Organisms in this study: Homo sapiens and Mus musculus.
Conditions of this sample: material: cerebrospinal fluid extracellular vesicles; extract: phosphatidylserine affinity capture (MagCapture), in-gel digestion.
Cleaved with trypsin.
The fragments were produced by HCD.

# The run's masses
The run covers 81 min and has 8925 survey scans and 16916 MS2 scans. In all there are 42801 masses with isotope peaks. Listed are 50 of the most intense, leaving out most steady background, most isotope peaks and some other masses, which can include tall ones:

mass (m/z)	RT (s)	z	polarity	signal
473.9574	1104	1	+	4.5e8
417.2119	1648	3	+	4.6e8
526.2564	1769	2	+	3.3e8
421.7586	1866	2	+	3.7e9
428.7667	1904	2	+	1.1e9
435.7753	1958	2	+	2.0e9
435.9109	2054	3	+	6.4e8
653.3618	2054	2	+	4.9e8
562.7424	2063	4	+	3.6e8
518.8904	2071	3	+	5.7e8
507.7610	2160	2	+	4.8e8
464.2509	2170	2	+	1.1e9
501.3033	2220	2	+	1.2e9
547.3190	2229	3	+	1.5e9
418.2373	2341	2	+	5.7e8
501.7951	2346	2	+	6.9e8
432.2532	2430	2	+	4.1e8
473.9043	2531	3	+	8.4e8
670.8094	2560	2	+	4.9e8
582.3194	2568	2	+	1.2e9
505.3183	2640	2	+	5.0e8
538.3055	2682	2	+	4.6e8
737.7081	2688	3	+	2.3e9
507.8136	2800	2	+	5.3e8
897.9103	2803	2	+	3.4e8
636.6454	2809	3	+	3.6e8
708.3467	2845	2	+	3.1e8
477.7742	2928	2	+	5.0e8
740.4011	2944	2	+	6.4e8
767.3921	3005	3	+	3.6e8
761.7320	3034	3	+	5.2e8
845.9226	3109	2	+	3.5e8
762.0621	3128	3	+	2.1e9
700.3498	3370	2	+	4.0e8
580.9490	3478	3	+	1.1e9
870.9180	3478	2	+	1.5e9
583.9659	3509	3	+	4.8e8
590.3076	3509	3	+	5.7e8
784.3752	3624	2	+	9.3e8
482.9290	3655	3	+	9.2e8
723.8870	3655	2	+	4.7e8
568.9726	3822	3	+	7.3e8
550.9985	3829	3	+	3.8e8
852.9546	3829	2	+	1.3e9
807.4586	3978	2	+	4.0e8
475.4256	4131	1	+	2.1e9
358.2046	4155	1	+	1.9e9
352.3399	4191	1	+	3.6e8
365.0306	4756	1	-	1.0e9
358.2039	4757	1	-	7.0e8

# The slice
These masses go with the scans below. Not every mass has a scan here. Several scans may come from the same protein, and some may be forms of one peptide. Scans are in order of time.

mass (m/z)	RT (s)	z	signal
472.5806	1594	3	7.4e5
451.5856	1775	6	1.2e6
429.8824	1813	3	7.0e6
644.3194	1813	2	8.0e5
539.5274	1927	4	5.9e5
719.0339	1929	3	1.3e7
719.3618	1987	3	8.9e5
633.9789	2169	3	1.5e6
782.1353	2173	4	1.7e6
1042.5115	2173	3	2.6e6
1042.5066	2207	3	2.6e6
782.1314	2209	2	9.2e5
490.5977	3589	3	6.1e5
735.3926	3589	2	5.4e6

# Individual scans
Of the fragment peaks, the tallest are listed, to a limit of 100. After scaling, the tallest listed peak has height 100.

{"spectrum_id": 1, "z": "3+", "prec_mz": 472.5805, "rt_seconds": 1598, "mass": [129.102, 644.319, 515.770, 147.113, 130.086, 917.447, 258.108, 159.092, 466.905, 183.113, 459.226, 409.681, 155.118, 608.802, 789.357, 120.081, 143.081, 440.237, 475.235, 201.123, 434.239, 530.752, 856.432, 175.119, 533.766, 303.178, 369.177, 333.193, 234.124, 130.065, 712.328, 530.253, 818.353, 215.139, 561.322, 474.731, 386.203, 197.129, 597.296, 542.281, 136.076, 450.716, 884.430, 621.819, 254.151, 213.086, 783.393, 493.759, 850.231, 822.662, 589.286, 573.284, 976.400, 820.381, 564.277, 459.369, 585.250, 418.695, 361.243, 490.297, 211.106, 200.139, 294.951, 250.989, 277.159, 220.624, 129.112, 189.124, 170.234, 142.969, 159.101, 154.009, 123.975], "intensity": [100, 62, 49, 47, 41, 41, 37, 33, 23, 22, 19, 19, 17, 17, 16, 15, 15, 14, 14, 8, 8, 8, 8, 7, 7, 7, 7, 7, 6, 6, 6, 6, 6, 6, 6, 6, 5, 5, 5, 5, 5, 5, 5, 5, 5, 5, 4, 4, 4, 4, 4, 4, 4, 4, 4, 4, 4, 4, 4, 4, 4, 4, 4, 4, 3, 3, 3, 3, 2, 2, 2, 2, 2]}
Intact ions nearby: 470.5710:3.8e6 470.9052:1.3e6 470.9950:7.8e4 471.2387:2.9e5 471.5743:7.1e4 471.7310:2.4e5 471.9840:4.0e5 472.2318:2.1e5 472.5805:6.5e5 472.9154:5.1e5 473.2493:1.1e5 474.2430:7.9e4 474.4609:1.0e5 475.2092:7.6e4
Candidate: KAADLPDRDTWK, probability 99%
Protein: Sodium- and chloride-dependent GABA transporter 1 (SLC6A1, P30531)
Interpreted peaks: 129.102 = y1-H2O+ | 129.112 = immonium R | 130.086 = y1-NH3+ | 143.081 = internal AA | 147.113 = y1+ | 159.092 = immonium W | 183.113 = b2-NH3+ | 200.139 = b2+ | 213.086 = internal PD | 254.151 = b3-NH3+ | 258.108 = internal AAD | 333.193 = y2+ | 369.177 = b4-NH3+ | 386.203 = b4+ | 434.239 = y3+ | 450.716 = y7-NH3++ | 459.226 = y7++ | 466.905 = precursor-NH3+++ | 515.770 = y8++ | 533.766 = b10-NH3++ | 542.281 = b10++ | 564.277 = y9-H2O++ | 573.284 = y9++ | 608.802 = y10++ | 644.319 = y11++ | 917.447 = y7+

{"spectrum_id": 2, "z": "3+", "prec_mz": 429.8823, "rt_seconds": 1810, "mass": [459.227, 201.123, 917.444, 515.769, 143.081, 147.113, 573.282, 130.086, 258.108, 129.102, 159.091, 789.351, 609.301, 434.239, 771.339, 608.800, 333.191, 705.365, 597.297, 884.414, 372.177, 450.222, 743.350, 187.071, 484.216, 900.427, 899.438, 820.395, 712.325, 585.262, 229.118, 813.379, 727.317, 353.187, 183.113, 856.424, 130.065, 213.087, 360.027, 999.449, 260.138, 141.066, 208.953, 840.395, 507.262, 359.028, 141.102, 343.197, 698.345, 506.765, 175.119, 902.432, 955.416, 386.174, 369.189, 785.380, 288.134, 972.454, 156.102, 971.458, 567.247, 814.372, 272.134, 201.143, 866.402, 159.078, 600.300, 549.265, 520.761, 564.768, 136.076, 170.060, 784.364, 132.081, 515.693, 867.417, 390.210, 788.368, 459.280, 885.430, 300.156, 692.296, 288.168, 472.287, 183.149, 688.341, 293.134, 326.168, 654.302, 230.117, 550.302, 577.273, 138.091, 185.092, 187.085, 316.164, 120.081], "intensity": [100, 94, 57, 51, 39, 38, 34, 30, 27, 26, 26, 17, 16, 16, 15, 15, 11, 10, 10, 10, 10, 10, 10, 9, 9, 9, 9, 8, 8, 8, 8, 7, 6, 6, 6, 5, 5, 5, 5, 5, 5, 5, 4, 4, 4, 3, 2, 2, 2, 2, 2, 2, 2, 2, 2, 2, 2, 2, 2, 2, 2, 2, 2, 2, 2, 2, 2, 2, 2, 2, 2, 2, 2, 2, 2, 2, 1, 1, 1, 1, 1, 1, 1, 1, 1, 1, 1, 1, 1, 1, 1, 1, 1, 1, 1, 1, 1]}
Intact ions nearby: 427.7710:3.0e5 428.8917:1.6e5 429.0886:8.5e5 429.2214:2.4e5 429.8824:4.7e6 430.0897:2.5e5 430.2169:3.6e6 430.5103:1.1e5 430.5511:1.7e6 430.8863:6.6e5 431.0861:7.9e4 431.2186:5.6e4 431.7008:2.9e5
Against scan 1, the neutral mass is about 128.09 Da lighter. The peaks in common include scan 1's y1+, y2+, y3+, y7+, y7++, y8++, y9++ and y10++. Shifted by that mass: scan 1's b4+ to 258.108 (b3+ here).
Candidate: AADLPDRDTWK, probability 99%
Protein: Sodium- and chloride-dependent GABA transporter 1 (SLC6A1, P30531)
Interpreted peaks: 129.102 = y1-H2O+ | 130.086 = y1-NH3+ | 143.081 = b2+ | 147.113 = y1+ | 159.078 = internal AD-CO | 159.091 = immonium W | 185.092 = internal PD-CO | 187.071 = internal AD | 201.123 = internal DL-CO | 213.087 = internal PD | 229.118 = internal DL | 258.108 = b3+ | 260.138 = internal TW-CO | 272.134 = internal DR | 288.134 = internal TW | 300.156 = internal ADL | 316.164 = y2-NH3+ | 326.168 = internal DLP | 333.191 = y2+ | 353.187 = y5++ | 369.189 = internal PDR | 434.239 = y3+ | 450.222 = y7-H2O++ | 459.227 = y7++ | 484.216 = internal PDRD | 506.765 = y8-H2O++ | 515.769 = y8++ | 549.265 = y4+ | 564.768 = y9-NH3++ | 573.282 = y9++ | 585.262 = internal PDRDT | 608.800 = y10++ | 609.301 = y10++ 13C | 688.341 = y5-NH3+ | 705.365 = y5+ | 771.339 = internal PDRDTW | 820.395 = y6+ | 899.438 = y7-H2O+ | 900.427 = y7-NH3+ | 917.444 = y7+

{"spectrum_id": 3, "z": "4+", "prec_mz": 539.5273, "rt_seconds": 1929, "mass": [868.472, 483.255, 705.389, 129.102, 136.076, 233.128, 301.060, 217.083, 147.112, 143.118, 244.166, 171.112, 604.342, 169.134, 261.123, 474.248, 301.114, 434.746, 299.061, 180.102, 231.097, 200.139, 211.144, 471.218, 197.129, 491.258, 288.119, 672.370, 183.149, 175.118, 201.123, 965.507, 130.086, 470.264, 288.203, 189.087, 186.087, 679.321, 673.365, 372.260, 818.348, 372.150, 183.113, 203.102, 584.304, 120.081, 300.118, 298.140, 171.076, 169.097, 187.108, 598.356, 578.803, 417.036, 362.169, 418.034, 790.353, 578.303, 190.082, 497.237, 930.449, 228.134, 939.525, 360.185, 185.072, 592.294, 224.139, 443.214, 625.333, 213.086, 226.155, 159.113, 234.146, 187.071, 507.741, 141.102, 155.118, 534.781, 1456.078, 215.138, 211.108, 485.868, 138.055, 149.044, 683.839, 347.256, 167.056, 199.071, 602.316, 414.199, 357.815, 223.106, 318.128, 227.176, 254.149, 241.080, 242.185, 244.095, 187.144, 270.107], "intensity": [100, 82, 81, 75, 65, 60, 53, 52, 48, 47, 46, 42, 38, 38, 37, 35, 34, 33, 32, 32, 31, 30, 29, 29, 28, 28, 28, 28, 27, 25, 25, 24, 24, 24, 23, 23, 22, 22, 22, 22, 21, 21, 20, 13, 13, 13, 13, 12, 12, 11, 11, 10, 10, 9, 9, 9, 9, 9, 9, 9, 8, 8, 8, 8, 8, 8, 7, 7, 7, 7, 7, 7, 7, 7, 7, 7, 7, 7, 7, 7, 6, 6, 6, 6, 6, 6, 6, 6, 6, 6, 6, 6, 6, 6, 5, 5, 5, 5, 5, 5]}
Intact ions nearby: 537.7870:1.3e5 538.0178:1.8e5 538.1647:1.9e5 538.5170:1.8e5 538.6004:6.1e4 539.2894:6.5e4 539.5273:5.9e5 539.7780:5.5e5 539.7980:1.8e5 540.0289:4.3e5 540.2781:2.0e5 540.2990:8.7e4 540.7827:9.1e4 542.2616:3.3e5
Candidate: VADGQISTEVSEAPVANDKPK, probability 99%
Protein: Sodium- and chloride-dependent GABA transporter 1 (SLC6A1, P30531)
Interpreted peaks: 129.102 = y1-H2O+ | 130.086 = y1-NH3+ | 143.118 = a2+ | 147.112 = y1+ | 171.112 = b2+ | 226.155 = y2-H2O+ | 244.166 = y2+ | 270.107 = internal SEA-H2O | 288.119 = internal SEA | 298.140 = internal EAP | 300.118 = internal STE-H2O | 301.114 = internal DGQ | 318.128 = internal STE | 372.150 = internal ADGQ | 372.260 = y3+ | 414.199 = internal DGQI | 434.746 = y8++ | 470.264 = y9++ | 471.218 = b5+ | 497.237 = internal PVAND | 534.781 = y10++ | 578.303 = y11++ | 578.803 = y11++ 13C | 584.304 = b6+ | 625.333 = internal PVANDK | 672.370 = y6+ | 683.839 = y13-NH3++ | 939.525 = y9+

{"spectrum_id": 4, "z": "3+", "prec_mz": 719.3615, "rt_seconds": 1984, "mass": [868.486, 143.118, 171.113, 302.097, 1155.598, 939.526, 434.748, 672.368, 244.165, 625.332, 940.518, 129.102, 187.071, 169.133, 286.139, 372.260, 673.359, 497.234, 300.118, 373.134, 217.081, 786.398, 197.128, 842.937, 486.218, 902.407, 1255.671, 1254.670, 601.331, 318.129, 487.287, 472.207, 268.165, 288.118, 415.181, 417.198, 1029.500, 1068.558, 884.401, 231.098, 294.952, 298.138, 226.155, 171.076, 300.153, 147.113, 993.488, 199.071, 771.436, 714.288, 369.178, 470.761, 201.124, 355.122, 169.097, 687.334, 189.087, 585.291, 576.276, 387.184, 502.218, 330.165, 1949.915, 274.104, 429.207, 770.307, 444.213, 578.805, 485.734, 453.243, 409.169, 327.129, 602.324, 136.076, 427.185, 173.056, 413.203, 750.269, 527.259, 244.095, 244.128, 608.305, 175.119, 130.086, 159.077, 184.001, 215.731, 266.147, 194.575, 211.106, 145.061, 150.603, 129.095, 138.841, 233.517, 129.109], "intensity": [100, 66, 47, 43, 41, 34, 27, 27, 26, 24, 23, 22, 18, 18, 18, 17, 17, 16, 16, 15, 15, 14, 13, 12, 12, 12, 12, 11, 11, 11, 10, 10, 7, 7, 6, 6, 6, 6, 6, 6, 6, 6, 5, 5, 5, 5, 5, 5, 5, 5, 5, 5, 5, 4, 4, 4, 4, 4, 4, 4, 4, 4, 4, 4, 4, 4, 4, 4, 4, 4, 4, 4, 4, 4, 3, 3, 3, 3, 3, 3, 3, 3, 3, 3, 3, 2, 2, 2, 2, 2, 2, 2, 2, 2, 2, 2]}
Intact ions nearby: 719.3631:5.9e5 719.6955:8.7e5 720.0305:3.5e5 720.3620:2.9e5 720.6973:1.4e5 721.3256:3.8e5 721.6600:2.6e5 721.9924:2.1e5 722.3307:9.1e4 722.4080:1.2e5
Against scan 3, this peptide measures about 0.98 Da heavier. Shared peaks include that scan's b2+, y1+, y2+, y3+, y6+, y8++ and y9+. Shifted by that mass: that scan's b5+ to 472.207, b6+ to 585.291.
Candidate: VADGQ(+0.98)ISTEVSEAPVANDKPK, probability 98%
Protein: Sodium- and chloride-dependent GABA transporter 1 (SLC6A1, P30531)
Interpreted peaks: 129.102 = y1-H2O+ | 130.086 = y1-NH3+ | 143.118 = a2+ | 145.061 = internal DG-CO | 147.113 = y1+ | 159.077 = internal AD-CO | 169.097 = internal AP | 169.133 = internal PV-CO | 171.076 = internal ST-H2O | 171.113 = b2+ | 173.056 = internal DG | 187.071 = internal AD | 189.087 = internal ST | 197.128 = internal PV | 199.071 = internal SE-H2O | 201.124 = internal IS | 217.081 = internal SE | 226.155 = y2-H2O+ | 231.098 = internal TE | 244.128 = internal DK | 244.165 = y2+ | 268.165 = internal APV | 286.139 = b3+ | 288.118 = internal SEA | 298.138 = internal EAP | 300.118 = internal STE-H2O | 300.153 = internal GQ(+0.98)I | 302.097 = internal DGQ(+0.98) | 318.129 = internal STE | 330.165 = internal Q(+0.98)IS | 372.260 = y3+ | 373.134 = internal ADGQ(+0.98) | 387.184 = internal GQ(+0.98)IS | 415.181 = internal DGQ(+0.98)I | 417.198 = internal STEV | 429.207 = internal ANDK | 434.748 = y8++ | 472.207 = b5+ | 487.287 = y4+ | 497.234 = internal PVAND | 585.291 = b6+ | 601.331 = y5+ | 625.332 = internal PVANDK | 672.368 = y6+ | 771.436 = y7+ | 786.398 = y15++ | 842.937 = y16++ | 868.486 = y8+ | 884.401 = b9-H2O+ | 902.407 = b9+ | 939.526 = y9+ | 993.488 = y19++ | 1068.558 = y10+ | 1155.598 = y11+ | 1254.670 = y12+ | 1255.671 = y12+ 13C

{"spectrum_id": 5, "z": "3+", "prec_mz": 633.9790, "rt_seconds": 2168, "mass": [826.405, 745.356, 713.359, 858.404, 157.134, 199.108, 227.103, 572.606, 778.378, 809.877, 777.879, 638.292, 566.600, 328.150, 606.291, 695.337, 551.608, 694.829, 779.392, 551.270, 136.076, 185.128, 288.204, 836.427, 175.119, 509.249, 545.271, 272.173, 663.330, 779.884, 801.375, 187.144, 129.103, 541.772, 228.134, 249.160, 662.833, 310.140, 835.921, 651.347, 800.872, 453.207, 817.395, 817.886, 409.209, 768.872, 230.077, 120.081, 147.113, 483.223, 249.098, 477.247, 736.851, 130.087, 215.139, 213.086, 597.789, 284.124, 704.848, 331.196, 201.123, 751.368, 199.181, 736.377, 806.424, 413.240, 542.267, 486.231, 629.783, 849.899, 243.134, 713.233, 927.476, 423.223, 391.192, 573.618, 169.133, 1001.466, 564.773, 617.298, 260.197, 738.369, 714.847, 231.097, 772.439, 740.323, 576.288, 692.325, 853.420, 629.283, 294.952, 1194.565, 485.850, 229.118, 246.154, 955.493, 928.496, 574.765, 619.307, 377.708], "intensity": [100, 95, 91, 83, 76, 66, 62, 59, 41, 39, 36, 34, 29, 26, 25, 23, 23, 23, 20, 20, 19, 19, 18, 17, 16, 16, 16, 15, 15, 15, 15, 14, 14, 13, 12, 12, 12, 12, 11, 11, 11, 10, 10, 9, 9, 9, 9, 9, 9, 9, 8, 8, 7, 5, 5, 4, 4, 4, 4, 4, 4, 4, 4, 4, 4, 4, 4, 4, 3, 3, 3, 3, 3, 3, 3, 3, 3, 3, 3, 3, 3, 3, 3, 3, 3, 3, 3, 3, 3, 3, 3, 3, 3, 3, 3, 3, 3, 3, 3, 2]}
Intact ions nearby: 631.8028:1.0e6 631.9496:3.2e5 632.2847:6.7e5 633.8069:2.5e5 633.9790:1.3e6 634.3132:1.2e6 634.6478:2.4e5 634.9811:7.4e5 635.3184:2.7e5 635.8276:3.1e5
Candidate: ALPETIEEAENM(+15.99)QRPR, probability 99%
Protein: Solute carrier family 22 member 2 (SLC22A2, O15244)
Interpreted peaks: 157.134 = a2+ | 175.119 = y1+ | 185.128 = b2+ | 272.173 = y2+ | 310.140 = internal PET-H2O | 328.150 = internal PET | 409.209 = y6++ | 477.247 = y8-CH4SO++ | 509.249 = y8++ | 572.606 = y14+++ | 606.291 = y10-CH4SO++ | 629.283 = y10-H2O++ | 629.783 = y10-NH3++ | 638.292 = y10++ | 662.833 = y11-CH4SO++ | 663.330 = y11-CH4SO++ 13C | 694.829 = y11++ | 695.337 = y11++ 13C | 713.359 = y12-CH4SO++ | 745.356 = y12++ | 777.879 = y13-CH4SO++ | 778.378 = y13-CH4SO++ 13C | 800.872 = y13-H2O++ | 801.375 = y13-H2O++ 13C | 809.877 = y13++ | 826.405 = y14-CH4SO++ | 849.899 = y14-NH3++ | 858.404 = y14++

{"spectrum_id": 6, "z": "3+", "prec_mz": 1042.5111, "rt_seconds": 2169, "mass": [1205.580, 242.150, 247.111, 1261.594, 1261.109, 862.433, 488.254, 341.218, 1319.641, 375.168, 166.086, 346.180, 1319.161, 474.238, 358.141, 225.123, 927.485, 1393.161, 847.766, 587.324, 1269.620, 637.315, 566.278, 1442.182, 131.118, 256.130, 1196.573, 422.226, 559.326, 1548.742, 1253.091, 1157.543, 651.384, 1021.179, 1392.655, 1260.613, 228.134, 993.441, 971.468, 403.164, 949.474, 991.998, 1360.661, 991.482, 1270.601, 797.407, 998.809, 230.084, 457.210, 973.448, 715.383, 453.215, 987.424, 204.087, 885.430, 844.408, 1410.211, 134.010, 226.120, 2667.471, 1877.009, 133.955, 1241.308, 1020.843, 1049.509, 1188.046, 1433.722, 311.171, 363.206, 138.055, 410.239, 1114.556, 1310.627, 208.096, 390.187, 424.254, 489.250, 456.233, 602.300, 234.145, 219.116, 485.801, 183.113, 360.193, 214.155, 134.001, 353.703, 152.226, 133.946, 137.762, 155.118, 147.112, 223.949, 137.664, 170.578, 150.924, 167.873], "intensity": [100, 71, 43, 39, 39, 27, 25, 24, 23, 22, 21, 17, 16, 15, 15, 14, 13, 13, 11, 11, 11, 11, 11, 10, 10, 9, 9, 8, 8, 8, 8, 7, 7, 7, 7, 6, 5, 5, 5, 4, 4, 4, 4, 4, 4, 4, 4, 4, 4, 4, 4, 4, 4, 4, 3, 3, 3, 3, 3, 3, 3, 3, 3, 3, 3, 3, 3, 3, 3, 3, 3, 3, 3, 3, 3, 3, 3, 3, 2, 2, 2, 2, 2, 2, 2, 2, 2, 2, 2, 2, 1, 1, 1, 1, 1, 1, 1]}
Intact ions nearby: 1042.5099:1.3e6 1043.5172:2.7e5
Candidate: IQVM(+15.99)VQPSEDIVRPENGPEQPQAGSSTSK with an M+1 precursor, probability 80% / IQVM(+15.99)VQPSEDIVRPEN(+0.98)GPEQPQAGSSTSK, probability 5%
The 1 Da shift has two readings: isotope or deamidation.
Protein: Sodium- and chloride-dependent GABA transporter 1 (SLC6A1, P30531)
Interpreted peaks (best match): 147.112 = y1+ | 214.155 = a2+ | 219.116 = internal VM(+15.99)-CO | 225.123 = b2-NH3+ | 226.120 = internal QP | 228.134 = internal QV | 234.145 = y2+ | 242.150 = b2+ | 247.111 = internal VM(+15.99) | 341.218 = b3+ | 346.180 = internal VM(+15.99)V | 375.168 = internal QVM(+15.99) | 422.226 = y4+ | 424.254 = b4-CH4SO+ | 474.238 = internal QVM(+15.99)V | 488.254 = b4+ | 559.326 = a5+ | 566.278 = y6+ | 587.324 = b5+ | 637.315 = y7+ | 651.384 = b6-CH4SO+ | 715.383 = b6+ | 844.408 = y9-H2O+ | 862.433 = y9+ | 885.430 = y17++ | 973.448 = y10-NH3+ | 1020.843 = precursor-CH4SO+++ | 1021.179 = precursor-CH4SO+++ 13C | 1196.573 = y23-H2O++ | 1205.580 = y23++ | 1260.613 = y24-H2O++ | 1261.109 = y24-NH3++ | 1269.620 = y24++ | 1310.627 = y25-NH3++ | 1319.161 = y25++ | 1360.661 = y26-CH4SO++ | 1392.655 = y26++ | 1393.161 = y26++ 13C | 1442.182 = y27++

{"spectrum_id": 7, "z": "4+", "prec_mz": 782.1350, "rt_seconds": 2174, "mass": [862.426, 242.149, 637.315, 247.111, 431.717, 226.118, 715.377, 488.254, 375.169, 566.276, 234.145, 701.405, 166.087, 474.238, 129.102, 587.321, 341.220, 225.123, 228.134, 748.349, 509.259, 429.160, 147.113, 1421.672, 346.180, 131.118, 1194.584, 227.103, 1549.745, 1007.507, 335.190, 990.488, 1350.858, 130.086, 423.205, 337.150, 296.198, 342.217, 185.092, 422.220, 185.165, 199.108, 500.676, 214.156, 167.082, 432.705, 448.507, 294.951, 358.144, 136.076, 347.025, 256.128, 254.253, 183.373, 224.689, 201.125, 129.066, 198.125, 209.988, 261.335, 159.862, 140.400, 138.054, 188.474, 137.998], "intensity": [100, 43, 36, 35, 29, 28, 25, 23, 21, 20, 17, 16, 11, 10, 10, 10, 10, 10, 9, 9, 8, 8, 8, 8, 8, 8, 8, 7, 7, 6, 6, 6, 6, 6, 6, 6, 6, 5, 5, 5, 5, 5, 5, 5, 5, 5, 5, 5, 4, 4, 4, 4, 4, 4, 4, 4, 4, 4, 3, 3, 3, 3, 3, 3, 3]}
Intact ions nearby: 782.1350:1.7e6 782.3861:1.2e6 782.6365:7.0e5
Candidate: IQVM(+15.99)VQPSEDIVRPENGPEQPQAGSSTSK with an M+1 precursor, probability 75% / IQVM(+15.99)VQPSEDIVRPEN(+0.98)GPEQPQAGSSTSK, probability 20%
The 1 Da shift has two readings: isotope or deamidation.
Protein: Sodium- and chloride-dependent GABA transporter 1 (SLC6A1, P30531)
Interpreted peaks (best match): 129.066 = internal AG | 129.102 = y1-H2O+ | 130.086 = y1-NH3+ | 147.113 = y1+ | 167.082 = internal PS-H2O | 185.092 = internal PS | 198.125 = internal QP-CO | 199.108 = internal PE-CO | 214.156 = a2+ | 225.123 = b2-NH3+ | 226.118 = internal QP | 227.103 = internal PE | 228.134 = internal QV | 234.145 = y2+ | 242.149 = b2+ | 247.111 = internal VM(+15.99) | 335.190 = y3+ | 341.220 = b3+ | 346.180 = internal VM(+15.99)V | 375.169 = internal QVM(+15.99) | 422.220 = y4+ | 423.205 = y9-NH3++ | 429.160 = internal PSED | 431.717 = y9++ | 474.238 = internal QVM(+15.99)V | 488.254 = b4+ | 509.259 = y5+ | 566.276 = y6+ | 587.321 = b5+ | 637.315 = y7+ | 715.377 = b6+ | 748.349 = y8-NH3+ | 862.426 = y9+ | 990.488 = y10+

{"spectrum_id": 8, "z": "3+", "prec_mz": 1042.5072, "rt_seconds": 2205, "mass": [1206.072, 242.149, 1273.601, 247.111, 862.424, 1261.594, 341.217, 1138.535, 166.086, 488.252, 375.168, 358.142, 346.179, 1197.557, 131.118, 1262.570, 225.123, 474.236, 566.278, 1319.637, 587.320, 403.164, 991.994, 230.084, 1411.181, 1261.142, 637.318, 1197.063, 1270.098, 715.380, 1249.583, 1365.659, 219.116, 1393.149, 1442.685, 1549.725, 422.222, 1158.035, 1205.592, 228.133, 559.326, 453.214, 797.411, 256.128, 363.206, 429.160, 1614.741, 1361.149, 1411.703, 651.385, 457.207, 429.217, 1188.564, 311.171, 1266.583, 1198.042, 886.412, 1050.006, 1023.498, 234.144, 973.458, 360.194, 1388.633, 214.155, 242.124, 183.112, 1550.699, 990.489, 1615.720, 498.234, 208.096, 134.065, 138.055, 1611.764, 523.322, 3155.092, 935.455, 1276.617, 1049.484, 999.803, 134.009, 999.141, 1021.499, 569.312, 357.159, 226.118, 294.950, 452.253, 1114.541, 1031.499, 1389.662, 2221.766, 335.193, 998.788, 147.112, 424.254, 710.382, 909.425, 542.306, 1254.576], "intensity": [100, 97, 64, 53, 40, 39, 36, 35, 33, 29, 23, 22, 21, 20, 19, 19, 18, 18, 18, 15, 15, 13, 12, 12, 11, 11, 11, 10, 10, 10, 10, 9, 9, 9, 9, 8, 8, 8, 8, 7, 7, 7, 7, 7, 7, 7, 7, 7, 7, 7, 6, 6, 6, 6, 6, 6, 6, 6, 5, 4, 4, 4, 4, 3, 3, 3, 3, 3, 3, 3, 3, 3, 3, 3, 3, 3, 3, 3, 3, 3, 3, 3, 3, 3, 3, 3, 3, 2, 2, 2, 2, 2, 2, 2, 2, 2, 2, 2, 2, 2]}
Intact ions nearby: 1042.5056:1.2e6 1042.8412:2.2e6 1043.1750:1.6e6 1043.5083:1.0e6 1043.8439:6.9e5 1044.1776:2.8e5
Candidate: IQVM(+15.99)VQPSEDIVRPEN(+0.98)GPEQPQAGSSTSK, probability 98%
Protein: Sodium- and chloride-dependent GABA transporter 1 (SLC6A1, P30531)
Interpreted peaks: 147.112 = y1+ | 214.155 = a2+ | 219.116 = internal VM(+15.99)-CO | 225.123 = b2-NH3+ | 226.118 = internal QP | 228.133 = internal QV | 234.144 = y2+ | 242.149 = b2+ | 247.111 = internal VM(+15.99) | 335.193 = y3+ | 341.217 = b3+ | 346.179 = internal VM(+15.99)V | 375.168 = internal QVM(+15.99) | 422.222 = y4+ | 424.254 = b4-CH4SO+ | 429.160 = internal PSED | 474.236 = internal QVM(+15.99)V | 488.252 = b4+ | 523.322 = b5-CH4SO+ | 559.326 = a5+ | 566.278 = y6+ | 569.312 = b5-H2O+ | 587.320 = b5+ | 637.318 = y7+ | 651.385 = b6-CH4SO+ | 715.380 = b6+ | 862.424 = y9+ | 935.455 = y18++ | 973.458 = y10-NH3+ | 990.489 = y10+ | 991.994 = y19++ | 1197.063 = y23-H2O++ | 1197.557 = y23-NH3++ | 1206.072 = y23++ | 1261.594 = y24-NH3++ | 1270.098 = y24++ | 1273.601 = y13+ | 1319.637 = y25++ | 1361.149 = y26-CH4SO++ | 1388.633 = y14+ | 1393.149 = y26++ | 1442.685 = y27++ | 1614.741 = y16+

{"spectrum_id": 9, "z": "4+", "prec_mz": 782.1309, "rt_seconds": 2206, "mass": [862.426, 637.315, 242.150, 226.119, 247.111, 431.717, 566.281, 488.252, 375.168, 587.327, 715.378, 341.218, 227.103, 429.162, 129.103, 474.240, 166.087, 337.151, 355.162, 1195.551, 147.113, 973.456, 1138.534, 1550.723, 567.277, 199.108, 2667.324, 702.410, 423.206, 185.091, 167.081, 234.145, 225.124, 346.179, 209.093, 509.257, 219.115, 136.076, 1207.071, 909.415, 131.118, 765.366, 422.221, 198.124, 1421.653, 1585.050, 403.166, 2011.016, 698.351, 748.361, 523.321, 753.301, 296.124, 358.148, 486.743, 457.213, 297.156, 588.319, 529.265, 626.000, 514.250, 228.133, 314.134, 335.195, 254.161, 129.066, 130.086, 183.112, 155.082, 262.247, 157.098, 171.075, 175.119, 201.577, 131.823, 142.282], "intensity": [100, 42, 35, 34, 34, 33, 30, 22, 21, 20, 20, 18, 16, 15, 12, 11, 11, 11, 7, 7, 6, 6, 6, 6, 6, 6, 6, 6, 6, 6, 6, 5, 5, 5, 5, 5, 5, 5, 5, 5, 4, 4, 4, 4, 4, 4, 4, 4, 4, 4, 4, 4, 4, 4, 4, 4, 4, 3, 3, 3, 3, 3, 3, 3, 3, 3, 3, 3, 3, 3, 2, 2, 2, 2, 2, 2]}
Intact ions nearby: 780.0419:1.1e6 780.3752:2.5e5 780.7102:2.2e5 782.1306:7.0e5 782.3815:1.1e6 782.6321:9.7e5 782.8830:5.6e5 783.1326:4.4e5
The same neutral mass as scan 8, in a different charge state and at about the same time. Recurring here: scan 8's b6+, y1+, y2+, y3+, y4+, y6+, y7+ and y9+.
Candidate: IQVM(+15.99)VQPSEDIVRPEN(+0.98)GPEQPQAGSSTSK, probability 85%
Protein: Sodium- and chloride-dependent GABA transporter 1 (SLC6A1, P30531)
Interpreted peaks: 129.066 = internal AG | 129.103 = y1-H2O+ | 130.086 = y1-NH3+ | 147.113 = y1+ | 155.082 = internal GP | 157.098 = internal PS-CO | 167.081 = internal PS-H2O | 185.091 = internal PS | 198.124 = internal QP-CO | 199.108 = internal PE-CO | 209.093 = internal PE-H2O | 219.115 = internal VM(+15.99)-CO | 225.124 = b2-NH3+ | 226.119 = internal QP | 227.103 = internal PE | 228.133 = internal QV | 234.145 = y2+ | 242.150 = b2+ | 247.111 = internal VM(+15.99) | 254.161 = internal RP | 296.124 = internal PSE-H2O | 297.156 = internal PQA | 314.134 = internal PSE | 335.195 = y3+ | 337.151 = internal PEQ-H2O | 341.218 = b3+ | 346.179 = internal VM(+15.99)V | 355.162 = internal PEQ | 375.168 = internal QVM(+15.99) | 422.221 = y4+ | 423.206 = y9-NH3++ | 429.162 = internal PSED | 431.717 = y9++ | 474.240 = internal QVM(+15.99)V | 486.743 = y10-H2O++ | 488.252 = b4+ | 509.257 = y5+ | 523.321 = b5-CH4SO+ | 566.281 = y6+ | 587.327 = b5+ | 637.315 = y7+ | 698.351 = b6-NH3+ | 715.378 = b6+ | 765.366 = y8+ | 862.426 = y9+ | 973.456 = y10-NH3+

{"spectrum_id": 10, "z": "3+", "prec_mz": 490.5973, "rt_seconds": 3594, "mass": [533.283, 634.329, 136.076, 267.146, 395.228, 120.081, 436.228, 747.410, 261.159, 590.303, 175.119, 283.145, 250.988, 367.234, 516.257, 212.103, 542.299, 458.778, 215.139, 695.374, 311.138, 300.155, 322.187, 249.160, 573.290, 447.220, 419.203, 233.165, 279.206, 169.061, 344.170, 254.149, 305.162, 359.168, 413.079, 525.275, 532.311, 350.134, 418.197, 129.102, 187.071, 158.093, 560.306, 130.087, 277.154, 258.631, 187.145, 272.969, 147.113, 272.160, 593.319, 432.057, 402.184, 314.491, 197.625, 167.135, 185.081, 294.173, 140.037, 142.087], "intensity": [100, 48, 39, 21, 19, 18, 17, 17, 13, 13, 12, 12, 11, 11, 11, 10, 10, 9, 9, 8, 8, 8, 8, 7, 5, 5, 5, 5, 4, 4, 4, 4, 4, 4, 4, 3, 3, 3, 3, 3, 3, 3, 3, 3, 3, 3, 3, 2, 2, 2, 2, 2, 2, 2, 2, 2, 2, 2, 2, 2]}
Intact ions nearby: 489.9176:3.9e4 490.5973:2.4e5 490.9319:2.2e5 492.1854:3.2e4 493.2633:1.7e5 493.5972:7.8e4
Candidate: EGILFYITPNFR, probability 99%
Protein: Sodium- and chloride-dependent GABA transporter 1 (SLC6A1, P30531)
Interpreted peaks: 120.081 = immonium F | 136.076 = immonium Y | 158.093 = y1-NH3+ | 169.061 = b2-H2O+ | 175.119 = y1+ | 187.071 = b2+ | 187.145 = internal IT-CO | 212.103 = internal PN | 215.139 = internal IT | 233.165 = internal LF-CO | 249.160 = internal YI-CO | 258.631 = y4-NH3++ | 261.159 = internal LF | 267.146 = y4++ | 272.160 = a3+ | 277.154 = internal YI | 283.145 = internal FY-CO | 300.155 = b3+ | 305.162 = y2-NH3+ | 311.138 = internal FY | 322.187 = y2+ | 359.168 = internal PNF | 395.228 = b4-H2O+ | 419.203 = y3-NH3+ | 436.228 = y3+ | 516.257 = y4-NH3+ | 532.311 = a5+ | 533.283 = y4+ | 542.299 = b5-H2O+ | 560.306 = b5+ | 634.329 = y5+ | 747.410 = y6+

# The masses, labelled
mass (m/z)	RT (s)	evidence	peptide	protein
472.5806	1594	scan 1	KAADLPDRDTWK	SLC6A1
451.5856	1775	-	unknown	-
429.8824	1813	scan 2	AADLPDRDTWK	SLC6A1
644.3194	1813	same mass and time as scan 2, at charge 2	AADLPDRDTWK	SLC6A1
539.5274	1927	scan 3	VADGQISTEVSEAPVANDKPK	SLC6A1
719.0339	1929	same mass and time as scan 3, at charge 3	VADGQISTEVSEAPVANDKPK	SLC6A1
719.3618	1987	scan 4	VADGQ(+0.98)ISTEVSEAPVANDKPK	SLC6A1
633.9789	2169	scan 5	ALPETIEEAENM(+15.99)QRPR	SLC22A2
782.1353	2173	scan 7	IQVM(+15.99)VQPSEDIVRPENGPEQPQAGSSTSK with an M+1 precursor (uncertain)	SLC6A1
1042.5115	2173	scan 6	IQVM(+15.99)VQPSEDIVRPENGPEQPQAGSSTSK with an M+1 precursor (uncertain)	SLC6A1
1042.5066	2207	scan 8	IQVM(+15.99)VQPSEDIVRPEN(+0.98)GPEQPQAGSSTSK	SLC6A1
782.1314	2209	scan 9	IQVM(+15.99)VQPSEDIVRPEN(+0.98)GPEQPQAGSSTSK	SLC6A1
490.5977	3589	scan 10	EGILFYITPNFR	SLC6A1
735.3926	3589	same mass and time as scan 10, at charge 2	EGILFYITPNFR	SLC6A1

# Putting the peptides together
- Scans 1, 2, 3, 4, 6, 7, 8, 9 and 10: 5 peptides of Sodium- and chloride-dependent GABA transporter 1 (SLC6A1, P30531). These scans cover residues 8-28, 37-48, 266-277 and 567-595 of its 599 residues.